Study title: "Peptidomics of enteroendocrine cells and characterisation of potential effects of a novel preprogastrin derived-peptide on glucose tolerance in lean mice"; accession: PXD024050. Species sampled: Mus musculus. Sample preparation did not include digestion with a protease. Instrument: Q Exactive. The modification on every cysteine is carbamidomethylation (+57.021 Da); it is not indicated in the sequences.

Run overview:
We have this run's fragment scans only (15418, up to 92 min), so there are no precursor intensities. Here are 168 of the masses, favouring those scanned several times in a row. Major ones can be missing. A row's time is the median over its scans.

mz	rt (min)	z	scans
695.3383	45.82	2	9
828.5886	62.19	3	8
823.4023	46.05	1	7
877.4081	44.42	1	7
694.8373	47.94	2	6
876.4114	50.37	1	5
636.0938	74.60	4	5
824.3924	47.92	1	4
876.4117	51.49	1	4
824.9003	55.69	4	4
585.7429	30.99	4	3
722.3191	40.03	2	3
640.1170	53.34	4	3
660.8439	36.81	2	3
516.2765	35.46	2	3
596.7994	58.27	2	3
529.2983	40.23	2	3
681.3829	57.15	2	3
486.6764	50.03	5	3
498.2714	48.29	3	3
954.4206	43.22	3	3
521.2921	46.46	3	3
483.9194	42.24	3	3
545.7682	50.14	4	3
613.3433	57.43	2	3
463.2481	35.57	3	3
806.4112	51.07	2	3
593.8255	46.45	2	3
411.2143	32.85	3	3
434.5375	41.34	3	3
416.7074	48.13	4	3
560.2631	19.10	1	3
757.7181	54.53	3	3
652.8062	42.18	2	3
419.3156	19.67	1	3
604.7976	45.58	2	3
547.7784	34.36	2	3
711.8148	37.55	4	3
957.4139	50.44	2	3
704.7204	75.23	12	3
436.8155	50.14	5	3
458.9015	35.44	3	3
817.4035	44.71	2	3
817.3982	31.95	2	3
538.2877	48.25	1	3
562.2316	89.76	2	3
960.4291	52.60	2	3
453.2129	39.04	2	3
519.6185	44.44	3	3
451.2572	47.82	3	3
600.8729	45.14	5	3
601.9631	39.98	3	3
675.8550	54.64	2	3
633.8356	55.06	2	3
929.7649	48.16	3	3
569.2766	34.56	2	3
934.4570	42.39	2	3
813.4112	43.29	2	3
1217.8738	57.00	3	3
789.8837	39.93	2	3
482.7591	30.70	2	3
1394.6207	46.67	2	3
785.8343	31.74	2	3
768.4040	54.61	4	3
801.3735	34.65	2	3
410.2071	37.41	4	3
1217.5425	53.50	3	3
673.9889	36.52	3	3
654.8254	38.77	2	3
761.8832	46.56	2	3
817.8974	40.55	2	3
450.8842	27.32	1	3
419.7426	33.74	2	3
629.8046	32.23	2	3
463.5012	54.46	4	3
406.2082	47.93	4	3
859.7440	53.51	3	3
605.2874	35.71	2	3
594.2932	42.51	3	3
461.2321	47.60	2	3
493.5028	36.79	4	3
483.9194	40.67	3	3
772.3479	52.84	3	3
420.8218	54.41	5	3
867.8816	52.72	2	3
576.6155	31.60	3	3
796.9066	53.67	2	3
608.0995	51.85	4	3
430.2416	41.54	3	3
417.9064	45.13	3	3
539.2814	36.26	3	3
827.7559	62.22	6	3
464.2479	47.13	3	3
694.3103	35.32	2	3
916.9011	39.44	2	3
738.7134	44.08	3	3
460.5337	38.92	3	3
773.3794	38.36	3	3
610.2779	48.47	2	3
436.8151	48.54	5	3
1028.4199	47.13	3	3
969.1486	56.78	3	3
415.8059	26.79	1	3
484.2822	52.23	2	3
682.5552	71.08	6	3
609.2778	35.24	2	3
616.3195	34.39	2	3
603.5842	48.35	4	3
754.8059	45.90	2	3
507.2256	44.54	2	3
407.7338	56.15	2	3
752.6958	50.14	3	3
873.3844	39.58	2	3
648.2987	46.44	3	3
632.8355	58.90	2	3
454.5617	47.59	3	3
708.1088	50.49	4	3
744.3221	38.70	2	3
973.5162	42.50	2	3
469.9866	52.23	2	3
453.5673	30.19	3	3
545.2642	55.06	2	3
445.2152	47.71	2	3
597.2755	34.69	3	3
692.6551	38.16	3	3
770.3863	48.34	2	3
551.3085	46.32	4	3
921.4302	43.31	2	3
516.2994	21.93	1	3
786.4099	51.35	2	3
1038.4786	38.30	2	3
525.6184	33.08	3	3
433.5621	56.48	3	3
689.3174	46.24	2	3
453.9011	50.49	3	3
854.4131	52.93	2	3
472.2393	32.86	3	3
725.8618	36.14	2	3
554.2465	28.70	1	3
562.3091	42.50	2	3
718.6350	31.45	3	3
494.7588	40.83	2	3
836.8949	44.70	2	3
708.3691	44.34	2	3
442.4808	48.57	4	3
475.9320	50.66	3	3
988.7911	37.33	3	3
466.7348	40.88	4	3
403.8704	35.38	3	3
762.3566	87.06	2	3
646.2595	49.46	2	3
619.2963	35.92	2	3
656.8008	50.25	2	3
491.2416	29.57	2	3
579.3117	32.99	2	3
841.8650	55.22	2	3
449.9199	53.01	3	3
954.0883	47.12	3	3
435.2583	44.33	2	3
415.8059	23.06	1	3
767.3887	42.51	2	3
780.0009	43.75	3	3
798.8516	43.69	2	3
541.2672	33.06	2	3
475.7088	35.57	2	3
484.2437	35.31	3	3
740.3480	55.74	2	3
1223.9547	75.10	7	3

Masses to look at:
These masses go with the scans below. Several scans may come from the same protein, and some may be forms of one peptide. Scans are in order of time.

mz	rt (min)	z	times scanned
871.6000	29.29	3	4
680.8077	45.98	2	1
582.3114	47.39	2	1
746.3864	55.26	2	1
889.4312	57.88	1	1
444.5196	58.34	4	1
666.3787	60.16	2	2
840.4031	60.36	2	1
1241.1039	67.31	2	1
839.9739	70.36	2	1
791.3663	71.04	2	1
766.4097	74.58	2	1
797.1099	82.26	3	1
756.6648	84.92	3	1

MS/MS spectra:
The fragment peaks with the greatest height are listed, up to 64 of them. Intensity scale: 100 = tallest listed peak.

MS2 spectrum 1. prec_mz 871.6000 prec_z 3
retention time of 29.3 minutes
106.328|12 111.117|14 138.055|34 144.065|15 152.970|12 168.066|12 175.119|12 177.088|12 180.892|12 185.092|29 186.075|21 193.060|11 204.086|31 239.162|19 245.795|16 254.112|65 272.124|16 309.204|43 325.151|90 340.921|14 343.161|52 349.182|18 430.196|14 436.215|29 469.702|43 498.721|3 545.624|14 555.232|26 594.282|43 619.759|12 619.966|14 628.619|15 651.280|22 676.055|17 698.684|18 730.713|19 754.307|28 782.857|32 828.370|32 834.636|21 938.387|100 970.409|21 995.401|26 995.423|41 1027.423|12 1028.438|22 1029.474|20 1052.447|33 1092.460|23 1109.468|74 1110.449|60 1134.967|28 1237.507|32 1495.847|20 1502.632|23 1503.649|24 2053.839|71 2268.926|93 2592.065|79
Plausible peptides: unidentified

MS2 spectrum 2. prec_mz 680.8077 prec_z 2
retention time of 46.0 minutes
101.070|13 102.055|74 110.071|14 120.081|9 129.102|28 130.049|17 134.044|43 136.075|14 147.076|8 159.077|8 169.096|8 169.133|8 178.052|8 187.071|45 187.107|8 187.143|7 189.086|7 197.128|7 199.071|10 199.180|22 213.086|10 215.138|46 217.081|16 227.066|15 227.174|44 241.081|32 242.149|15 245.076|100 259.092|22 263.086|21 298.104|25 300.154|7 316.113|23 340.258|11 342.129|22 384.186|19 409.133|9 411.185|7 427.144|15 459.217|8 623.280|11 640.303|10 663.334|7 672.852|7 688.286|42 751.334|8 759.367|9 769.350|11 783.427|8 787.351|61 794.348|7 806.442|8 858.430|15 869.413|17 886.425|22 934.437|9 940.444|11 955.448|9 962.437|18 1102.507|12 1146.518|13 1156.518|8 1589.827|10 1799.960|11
Plausible peptides:
#1 LLLQGEEEGEED	fairly high, 85%
Source protein: Transcriptional activator protein Pur-alpha (Pura, P42669)
Peak identities:
134.044 → y1
263.086 → y2
227.174 → b2
340.258 → b3
783.427 → b7
245.076 → y2-18
199.180 → a2
298.104 → internal GEE-18
316.113 → internal GEE
101.070 → Q immonium
102.055 → E immonium
Likely also present: ETRDGEVVSEATQQQHEV/3 at m/z 681.32, with y3 384.186, y5 640.303, b6 688.286, b7 787.351, y7 869.413, b8 886.425, y8 940.444, y10 1156.518

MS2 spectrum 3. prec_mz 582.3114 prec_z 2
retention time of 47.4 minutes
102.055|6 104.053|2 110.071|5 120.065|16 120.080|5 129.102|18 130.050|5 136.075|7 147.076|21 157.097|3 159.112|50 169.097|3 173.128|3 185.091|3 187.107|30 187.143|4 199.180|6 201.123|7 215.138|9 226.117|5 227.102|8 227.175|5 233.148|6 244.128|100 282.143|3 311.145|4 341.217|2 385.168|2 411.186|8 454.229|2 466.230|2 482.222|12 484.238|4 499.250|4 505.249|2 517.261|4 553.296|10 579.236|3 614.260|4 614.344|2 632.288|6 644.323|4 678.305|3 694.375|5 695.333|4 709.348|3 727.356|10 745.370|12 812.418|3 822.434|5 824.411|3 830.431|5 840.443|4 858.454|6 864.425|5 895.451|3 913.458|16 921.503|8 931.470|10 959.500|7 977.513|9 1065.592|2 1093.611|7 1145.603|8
Plausible peptides:
#1 SVIDKASETLT	high, 99%
Source protein: Apolipoprotein A-I (Apoa1, Q00623)
Peak identities:
120.065 → y1
233.148 → y2
864.425 → y8
977.513 → y9
187.107 → b2
614.344 → b6
830.431 → b8
931.470 → b9
102.055 → y1-18
215.138 → y2-18
959.500 → y9-18
169.097 → b2-18
812.418 → b8-18
913.458 → b9-18
159.112 → a2

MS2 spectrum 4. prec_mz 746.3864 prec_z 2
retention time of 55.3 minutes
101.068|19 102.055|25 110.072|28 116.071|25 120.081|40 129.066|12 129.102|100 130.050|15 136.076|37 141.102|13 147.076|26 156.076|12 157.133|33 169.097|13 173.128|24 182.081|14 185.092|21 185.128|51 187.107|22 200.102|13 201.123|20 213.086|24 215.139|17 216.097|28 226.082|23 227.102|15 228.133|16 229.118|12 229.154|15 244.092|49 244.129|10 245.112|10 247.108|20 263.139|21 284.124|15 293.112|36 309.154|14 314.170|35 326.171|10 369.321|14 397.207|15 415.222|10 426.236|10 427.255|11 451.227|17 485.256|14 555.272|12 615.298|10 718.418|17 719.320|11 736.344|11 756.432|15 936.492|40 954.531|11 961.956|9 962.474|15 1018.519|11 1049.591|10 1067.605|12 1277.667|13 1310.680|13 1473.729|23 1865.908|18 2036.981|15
Plausible peptides:
#1 LAELKSNPTLNEY	high, 99%
Source protein: Apolipoprotein A-I (Apoa1, Q00623)
Peak identities:
182.081 → y1
736.344 → y6
185.128 → b2
314.170 → b3
427.255 → b4
756.432 → b7
954.531 → b9
1067.605 → b10
1310.680 → b12
293.112 → y2-18
719.320 → y6-17
1049.591 → b10-18
157.133 → a2
426.236 → internal NPTL
555.272 → internal PTLNE
102.055 → E immonium
136.076 → Y immonium

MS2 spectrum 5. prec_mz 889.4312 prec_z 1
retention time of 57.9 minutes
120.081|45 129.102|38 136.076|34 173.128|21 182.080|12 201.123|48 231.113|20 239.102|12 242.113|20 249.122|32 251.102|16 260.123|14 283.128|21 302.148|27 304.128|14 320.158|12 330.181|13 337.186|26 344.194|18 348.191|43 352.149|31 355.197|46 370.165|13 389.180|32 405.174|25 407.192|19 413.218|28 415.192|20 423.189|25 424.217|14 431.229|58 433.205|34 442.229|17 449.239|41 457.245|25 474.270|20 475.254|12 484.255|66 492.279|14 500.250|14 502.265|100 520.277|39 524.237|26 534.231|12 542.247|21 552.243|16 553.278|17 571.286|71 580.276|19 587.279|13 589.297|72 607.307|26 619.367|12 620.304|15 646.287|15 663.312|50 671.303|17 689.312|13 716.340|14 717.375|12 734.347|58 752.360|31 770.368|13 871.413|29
Plausible peptides:
#1 SLFTASYT	high, 99%
Source protein: Fructose-bisphosphate aldolase B (Aldob, Q91Y97)
Peak identities:
283.128 → y2
542.247 → y5
689.312 → y6
201.123 → b2
348.191 → b3
449.239 → b4
520.277 → b5
607.307 → b6
770.368 → b7
352.149 → y3-18
423.189 → y4-18
524.237 → y5-18
671.303 → y6-18
431.229 → b4-18
502.265 → b5-18
589.297 → b6-18
752.360 → b7-18
173.128 → a2
492.279 → a5
871.413 → parent-18
231.113 → internal FT-18
242.113 → internal TAS-18
249.122 → internal FT
251.102 → internal SY
260.123 → internal TAS
302.148 → internal FTA-18
320.158 → internal FTA
407.192 → internal FTAS
120.081 → F immonium
136.076 → Y immonium

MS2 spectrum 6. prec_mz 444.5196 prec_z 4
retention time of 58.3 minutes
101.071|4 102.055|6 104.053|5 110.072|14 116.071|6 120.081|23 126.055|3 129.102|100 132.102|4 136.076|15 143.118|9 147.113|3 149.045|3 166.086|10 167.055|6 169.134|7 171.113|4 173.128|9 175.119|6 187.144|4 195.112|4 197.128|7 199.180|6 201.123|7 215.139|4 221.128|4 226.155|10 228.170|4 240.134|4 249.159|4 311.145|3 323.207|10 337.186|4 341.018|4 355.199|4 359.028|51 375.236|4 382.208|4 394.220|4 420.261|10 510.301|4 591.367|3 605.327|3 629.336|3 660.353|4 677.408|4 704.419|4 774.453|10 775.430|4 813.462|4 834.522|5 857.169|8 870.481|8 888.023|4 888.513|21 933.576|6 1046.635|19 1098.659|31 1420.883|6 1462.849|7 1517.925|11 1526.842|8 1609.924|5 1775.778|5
Plausible peptides:
#1 (+42.01)-SKPPPKPVKPGQVKVF	fairly high, 90%
Source protein: Osteoclast-stimulating factor 1 (Ostf1, Q62422)
Peak identities:
166.086 → y1
197.128 → y3^2+
1420.883 → y13
1517.925 → y14
355.199 → b3
677.408 → b6
774.453 → b7
1098.659 → b10
240.134 → b2-18
337.186 → b3-18
102.055 → a1
323.207 → internal KPP
382.208 → internal PGQV
420.261 → internal KPPP
510.301 → internal PGQVK
101.071 → Q immonium
120.081 → F immonium

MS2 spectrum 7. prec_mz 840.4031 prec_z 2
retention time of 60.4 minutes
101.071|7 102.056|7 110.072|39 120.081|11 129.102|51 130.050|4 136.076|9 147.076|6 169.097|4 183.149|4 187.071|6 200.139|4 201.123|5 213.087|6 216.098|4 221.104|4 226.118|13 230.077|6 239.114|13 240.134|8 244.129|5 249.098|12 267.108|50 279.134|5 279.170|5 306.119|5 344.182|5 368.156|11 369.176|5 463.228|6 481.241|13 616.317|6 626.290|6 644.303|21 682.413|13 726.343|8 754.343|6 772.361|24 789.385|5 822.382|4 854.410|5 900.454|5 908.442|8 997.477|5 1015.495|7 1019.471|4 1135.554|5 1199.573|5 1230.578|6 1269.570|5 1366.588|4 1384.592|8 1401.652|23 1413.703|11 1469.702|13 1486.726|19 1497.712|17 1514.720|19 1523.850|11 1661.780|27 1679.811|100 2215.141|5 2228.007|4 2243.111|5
Plausible peptides:
#1 HETLYQKDSQGNLF	high, 99%
Source protein: Fructose-bisphosphate aldolase B (Aldob, Q91Y97)
Peak identities:
279.170 → y2
908.442 → y8
1199.573 → y10
1413.703 → y12
267.108 → b2
368.156 → b3
481.241 → b4
644.303 → b5
772.361 → b6
900.454 → b7
1015.495 → b8
1230.578 → b10
1401.652 → b12
1514.720 → b13
1019.471 → y9-17
249.098 → b2-18
463.228 → b4-18
626.290 → b5-18
754.343 → b6-18
997.477 → b8-18
1269.570 → b11-18
1497.712 → b13-17
239.114 → a2
1486.726 → a13
1679.811 → parent
216.098 → internal SQ
244.129 → internal KD
344.182 → internal ETL
101.071 → Q immonium
102.056 → E immonium
110.072 → H immonium
120.081 → F immonium
136.076 → Y immonium

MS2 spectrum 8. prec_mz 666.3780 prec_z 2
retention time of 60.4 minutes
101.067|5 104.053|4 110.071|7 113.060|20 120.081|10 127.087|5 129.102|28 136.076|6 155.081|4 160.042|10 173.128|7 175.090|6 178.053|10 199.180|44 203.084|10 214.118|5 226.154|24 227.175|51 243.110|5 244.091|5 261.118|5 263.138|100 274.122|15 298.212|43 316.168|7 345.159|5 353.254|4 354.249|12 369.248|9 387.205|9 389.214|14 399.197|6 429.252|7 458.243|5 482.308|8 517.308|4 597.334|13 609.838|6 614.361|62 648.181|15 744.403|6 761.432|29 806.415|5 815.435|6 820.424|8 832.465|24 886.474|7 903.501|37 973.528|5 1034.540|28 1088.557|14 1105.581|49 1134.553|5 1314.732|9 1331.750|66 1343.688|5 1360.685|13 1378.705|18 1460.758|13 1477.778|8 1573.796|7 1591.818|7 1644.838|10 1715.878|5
Plausible peptides:
#1 LLAMAAFPKKQN	high, 99%
Source protein: Cytochrome c oxidase subunit 7A2, mitochondrial (Cox7a2, P48771)
Peak identities:
261.118 → y2
389.214 → y3
517.308 → y4
614.361 → y5
761.432 → y6
832.465 → y7
903.501 → y8
1034.540 → y9
1105.581 → y10
609.838 → y11^2+
227.175 → b2
298.212 → b3
429.252 → b4
243.110 → y2-18
244.091 → y2-17
597.334 → y5-17
744.403 → y6-17
886.474 → y8-17
1088.557 → y10-17
199.180 → a2
1331.750 → parent
175.090 → internal AM-28
203.084 → internal AM
226.154 → internal PK
274.122 → internal AMA
316.168 → internal LAM
345.159 → internal AMAA
354.249 → internal PKK
387.205 → internal LAMA
482.308 → internal PKKQ
104.053 → M immonium
120.081 → F immonium

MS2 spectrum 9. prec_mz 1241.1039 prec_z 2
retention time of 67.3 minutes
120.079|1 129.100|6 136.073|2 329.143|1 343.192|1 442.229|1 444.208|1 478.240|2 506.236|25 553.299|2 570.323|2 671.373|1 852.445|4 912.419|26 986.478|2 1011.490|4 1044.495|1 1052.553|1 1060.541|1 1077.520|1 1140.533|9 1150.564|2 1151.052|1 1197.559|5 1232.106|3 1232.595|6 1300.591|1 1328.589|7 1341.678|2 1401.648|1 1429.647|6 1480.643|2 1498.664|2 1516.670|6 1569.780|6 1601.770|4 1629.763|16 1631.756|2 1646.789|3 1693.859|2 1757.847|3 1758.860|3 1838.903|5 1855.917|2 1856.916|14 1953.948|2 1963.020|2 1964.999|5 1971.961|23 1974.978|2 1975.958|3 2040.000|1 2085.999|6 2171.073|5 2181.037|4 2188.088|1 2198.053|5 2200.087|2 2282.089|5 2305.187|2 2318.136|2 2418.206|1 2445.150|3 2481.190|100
Plausible peptides:
#1 (+42.01)-SYGRPPPDVEGMTSLKVDNLTY	high, 99%
Source protein: Serine/arginine-rich splicing factor 2 (Srsf2, Q62093)
Peak identities:
852.445 → y7
1052.553 → y9
1341.678 → y12
1569.780 → y14
1975.958 → y18
506.236 → b4
912.419 → b8
1011.490 → b9
1140.533 → b10
1197.559 → b11
1328.589 → b12
1429.647 → b13
1516.670 → b14
1629.763 → b15
1757.847 → b16
1856.916 → b17
1971.961 → b18
986.478 → b18^2+
2085.999 → b19
1150.564 → b21^2+
2171.073 → y20-18
1498.664 → b14-18
1838.903 → b17-18
1953.948 → b18-18
2181.037 → b20-18
2282.089 → b21-18
478.240 → a4
1300.591 → a12
1401.648 → a13
1601.770 → a15
1232.106 → parent-18^2+
1232.595 → parent-17^2+
2481.190 → parent
329.143 → internal VDN
442.229 → internal VDNL
444.208 → internal DNLT
136.073 → Y immonium
1758.860 → b16 isotope

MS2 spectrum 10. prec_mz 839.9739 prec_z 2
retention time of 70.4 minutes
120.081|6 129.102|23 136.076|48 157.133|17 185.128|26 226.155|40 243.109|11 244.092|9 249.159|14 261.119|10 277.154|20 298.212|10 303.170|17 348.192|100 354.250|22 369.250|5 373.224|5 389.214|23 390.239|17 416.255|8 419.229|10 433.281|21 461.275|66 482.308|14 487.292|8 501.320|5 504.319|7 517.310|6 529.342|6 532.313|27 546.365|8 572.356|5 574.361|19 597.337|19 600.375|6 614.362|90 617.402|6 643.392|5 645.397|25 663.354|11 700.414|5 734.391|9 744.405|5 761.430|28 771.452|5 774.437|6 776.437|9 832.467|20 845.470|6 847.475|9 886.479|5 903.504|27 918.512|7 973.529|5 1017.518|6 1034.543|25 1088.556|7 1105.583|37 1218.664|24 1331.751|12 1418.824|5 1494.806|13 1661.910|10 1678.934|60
Against scan 8, the neutral mass is about 347.19 Da heavier. Shared peaks include that scan's y3, y4, y5, y6, y7, y8, y9 and y10. Shifted by that mass: scan 8's b2 to 574.361 (b5 here), b3 to 645.397 (b6 here), b4 to 776.437 (b7 here).
Plausible peptides:
#1 AIYLLAMAAFPKKQN	high, 99%
Source protein: Cytochrome c oxidase subunit 7A2, mitochondrial (Cox7a2, P48771)
Peak identities:
261.119 → y2
389.214 → y3
517.310 → y4
614.362 → y5
761.430 → y6
832.467 → y7
903.504 → y8
1034.543 → y9
1105.583 → y10
1218.664 → y11
1331.751 → y12
1494.806 → y13
185.128 → b2
348.192 → b3
461.275 → b4
574.361 → b5
645.397 → b6
776.437 → b7
847.475 → b8
918.512 → b9
1418.824 → b13
243.109 → y2-18
244.092 → y2-17
597.337 → y5-17
744.405 → y6-17
886.479 → y8-17
1017.518 → y9-17
1088.556 → y10-17
157.133 → a2
433.281 → a4
546.365 → a5
617.402 → a6
1678.934 → parent
226.155 → internal PK
249.159 → internal IY-28
277.154 → internal IY
298.212 → internal LLA
354.250 → internal PKK
373.224 → internal FPK
390.239 → internal IYL
482.308 → internal PKKQ
501.320 → internal FPKK
120.081 → F immonium
136.076 → Y immonium

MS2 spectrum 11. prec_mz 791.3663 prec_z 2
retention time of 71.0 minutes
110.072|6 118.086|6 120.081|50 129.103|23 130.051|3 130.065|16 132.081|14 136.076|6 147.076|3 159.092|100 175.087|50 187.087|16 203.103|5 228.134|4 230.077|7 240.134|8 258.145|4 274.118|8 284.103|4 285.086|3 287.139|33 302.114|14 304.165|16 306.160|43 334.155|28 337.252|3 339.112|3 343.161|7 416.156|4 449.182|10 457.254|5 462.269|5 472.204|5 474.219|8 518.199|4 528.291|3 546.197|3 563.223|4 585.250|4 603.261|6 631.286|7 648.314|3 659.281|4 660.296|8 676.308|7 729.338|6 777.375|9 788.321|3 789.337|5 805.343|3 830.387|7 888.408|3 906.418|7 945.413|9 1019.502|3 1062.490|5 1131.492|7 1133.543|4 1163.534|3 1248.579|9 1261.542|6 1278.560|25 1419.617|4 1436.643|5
Plausible peptides:
#1 FWDNLEKETDWV	high, 99%
Source protein: Apolipoprotein A-I (Apoa1, Q00623)
Peak identities:
118.086 → y1
304.165 → y2
777.375 → y6
906.418 → y7
1019.502 → y8
1133.543 → y9
1248.579 → y10
334.155 → b2
449.182 → b3
563.223 → b4
676.308 → b5
805.343 → b6
1062.490 → b8
1163.534 → b9
1278.560 → b10
888.408 → y7-18
546.197 → b4-17
659.281 → b5-17
788.321 → b6-17
1261.542 → b10-17
306.160 → a2
648.314 → a5
228.134 → internal NL
230.077 → internal DN
240.134 → internal EK-18
258.145 → internal EK
274.118 → internal WD-28
302.114 → internal WD
343.161 → internal DNL
416.156 → internal WDN
472.204 → internal DNLE
474.219 → internal KETD
120.081 → F immonium
159.092 → W immonium

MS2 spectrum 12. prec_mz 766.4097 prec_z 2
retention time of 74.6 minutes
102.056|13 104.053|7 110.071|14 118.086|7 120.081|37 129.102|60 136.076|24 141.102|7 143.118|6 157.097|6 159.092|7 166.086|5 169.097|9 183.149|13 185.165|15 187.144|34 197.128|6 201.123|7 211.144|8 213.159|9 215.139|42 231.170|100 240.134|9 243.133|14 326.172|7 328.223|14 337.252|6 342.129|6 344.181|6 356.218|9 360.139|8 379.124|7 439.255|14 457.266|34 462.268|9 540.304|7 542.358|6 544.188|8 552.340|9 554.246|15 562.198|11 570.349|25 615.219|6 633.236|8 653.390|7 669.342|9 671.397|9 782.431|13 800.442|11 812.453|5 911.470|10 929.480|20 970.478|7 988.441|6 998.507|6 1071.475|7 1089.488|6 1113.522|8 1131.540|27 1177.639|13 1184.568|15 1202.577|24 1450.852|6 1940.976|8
Plausible peptides:
#1 TLLEITEESDAVLV	high, 99%
Source protein: Caveolae-associated protein 1 (Cavin1, O54724)
Peak identities:
118.086 → y1
231.170 → y2
215.139 → b2
328.223 → b3
457.266 → b4
570.349 → b5
671.397 → b6
800.442 → b7
929.480 → b8
1131.540 → b10
1202.577 → b11
213.159 → y2-18
197.128 → b2-18
439.255 → b4-18
552.340 → b5-18
653.390 → b6-18
782.431 → b7-18
911.470 → b8-18
998.507 → b9-18
1113.522 → b10-18
1184.568 → b11-18
187.144 → a2
542.358 → a5
243.133 → internal LE
326.172 → internal EIT-18
342.129 → internal TEE-18
344.181 → internal EIT
356.218 → internal LLE
360.139 → internal TEE
102.056 → E immonium

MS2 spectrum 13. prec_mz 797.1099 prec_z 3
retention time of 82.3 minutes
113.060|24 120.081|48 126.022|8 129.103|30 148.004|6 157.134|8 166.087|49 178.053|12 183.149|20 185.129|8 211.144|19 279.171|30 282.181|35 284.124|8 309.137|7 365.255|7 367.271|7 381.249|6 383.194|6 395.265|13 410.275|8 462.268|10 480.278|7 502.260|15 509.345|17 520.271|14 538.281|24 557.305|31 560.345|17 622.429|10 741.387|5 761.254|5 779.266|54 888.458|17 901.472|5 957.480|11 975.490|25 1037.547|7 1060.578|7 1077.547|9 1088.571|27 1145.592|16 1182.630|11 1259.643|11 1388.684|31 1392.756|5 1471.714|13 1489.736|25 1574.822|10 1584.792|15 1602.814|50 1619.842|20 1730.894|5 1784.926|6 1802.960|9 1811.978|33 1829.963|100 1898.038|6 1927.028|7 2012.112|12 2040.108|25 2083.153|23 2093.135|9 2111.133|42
Plausible peptides:
#1 (+42.01)-ASTVRPSFSLGNETLKVPLALF	high, 99%
Source protein: Xaa-Pro dipeptidase (Pepd, Q11136)
Peak identities:
166.087 → y1
279.171 → y2
560.345 → y5
557.305 → b5
741.387 → b7
888.458 → b8
975.490 → b9
1088.571 → b10
1145.592 → b11
1259.643 → b12
1388.684 → b13
1489.736 → b14
1602.814 → b15
1730.894 → b16
1829.963 → b17
1927.028 → b18
2040.108 → b19
2111.133 → b20
284.124 → b3-18
383.194 → b4-18
957.480 → b9-18
1471.714 → b14-18
1584.792 → b15-18
1811.978 → b17-18
2093.135 → b20-18
1060.578 → a10
1574.822 → a15
2012.112 → a19
2083.153 → a20
157.134 → internal LA-28
183.149 → internal PL-28
185.129 → internal LA
211.144 → internal PL
282.181 → internal PLA
381.249 → internal VPLA
395.265 → internal PLAL
120.081 → F immonium

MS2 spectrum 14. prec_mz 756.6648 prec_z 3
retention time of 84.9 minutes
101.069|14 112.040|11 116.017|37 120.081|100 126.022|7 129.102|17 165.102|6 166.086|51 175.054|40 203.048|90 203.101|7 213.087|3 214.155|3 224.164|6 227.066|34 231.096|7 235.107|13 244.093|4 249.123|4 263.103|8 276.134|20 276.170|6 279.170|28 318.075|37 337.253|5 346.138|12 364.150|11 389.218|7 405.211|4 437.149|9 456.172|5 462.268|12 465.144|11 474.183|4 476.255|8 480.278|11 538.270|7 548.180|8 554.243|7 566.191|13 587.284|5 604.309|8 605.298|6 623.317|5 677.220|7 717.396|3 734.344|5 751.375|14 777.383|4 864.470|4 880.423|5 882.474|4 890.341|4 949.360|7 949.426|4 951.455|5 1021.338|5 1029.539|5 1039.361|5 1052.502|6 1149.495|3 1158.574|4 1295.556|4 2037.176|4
Plausible peptides:
#1 (+42.01)-CDFTEDQTAEFKEAFQLF	high, 99%
Source protein: Myosin light polypeptide 6 (Myl6, Q60605)
Peak identities:
166.086 → y1
279.170 → y2
882.474 → y7
1029.539 → y8
1158.574 → y9
203.048 → b1
318.075 → b2
465.144 → b3
566.191 → b4
1039.361 → b8
389.218 → y3-18
548.180 → b4-18
677.220 → b5-18
175.054 → a1
437.149 → a3
203.101 → internal TE-28
213.087 → internal TE-18
231.096 → internal TE
235.107 → internal DF-28
244.093 → internal DQ
249.123 → internal FT
263.103 → internal DF
276.134 → internal FQ
276.170 → internal FK
346.138 → internal DFT-18
364.150 → internal DFT
405.211 → internal EFK
474.183 → internal TEDQ
120.081 → F immonium

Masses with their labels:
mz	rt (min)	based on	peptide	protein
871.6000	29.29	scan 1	unlabelled	-
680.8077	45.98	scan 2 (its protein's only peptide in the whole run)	LLLQGEEEGEED	Pura (rests on one peptide)
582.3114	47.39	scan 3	SVIDKASETLT	Apoa1
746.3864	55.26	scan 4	LAELKSNPTLNEY	Apoa1
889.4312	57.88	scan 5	SLFTASYT	Aldob
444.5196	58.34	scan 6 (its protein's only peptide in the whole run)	(+42.01)-SKPPPKPVKPGQVKVF	Ostf1 (rests on one peptide)
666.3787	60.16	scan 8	LLAMAAFPKKQN	Cox7a2
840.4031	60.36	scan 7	HETLYQKDSQGNLF	Aldob
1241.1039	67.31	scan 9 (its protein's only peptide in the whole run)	(+42.01)-SYGRPPPDVEGMTSLKVDNLTY	Srsf2 (rests on one peptide)
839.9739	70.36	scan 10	AIYLLAMAAFPKKQN	Cox7a2
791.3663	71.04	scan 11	FWDNLEKETDWV	Apoa1
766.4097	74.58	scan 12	TLLEITEESDAVLV	Cavin1
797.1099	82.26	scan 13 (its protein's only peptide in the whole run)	(+42.01)-ASTVRPSFSLGNETLKVPLALF	Pepd (rests on one peptide)
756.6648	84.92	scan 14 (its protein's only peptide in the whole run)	(+42.01)-CDFTEDQTAEFKEAFQLF	Myl6 (rests on one peptide)

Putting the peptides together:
- Scans 3, 4 and 11: 3 peptides of Apolipoprotein A-I (Apoa1, Q00623). These scans cover residues 94-105, 201-213 and 252-262 of its 264 residues.
- Scans 5 and 7: 2 peptides of Fructose-bisphosphate aldolase B (Aldob, Q91Y97). These scans cover residues 81-94 and 356-363 of its 364 residues.
- Scans 8 and 10: 2 peptides of Cytochrome c oxidase subunit 7A2, mitochondrial (Cox7a2, P48771). These scans cover residues 69-83 of its 83 residues.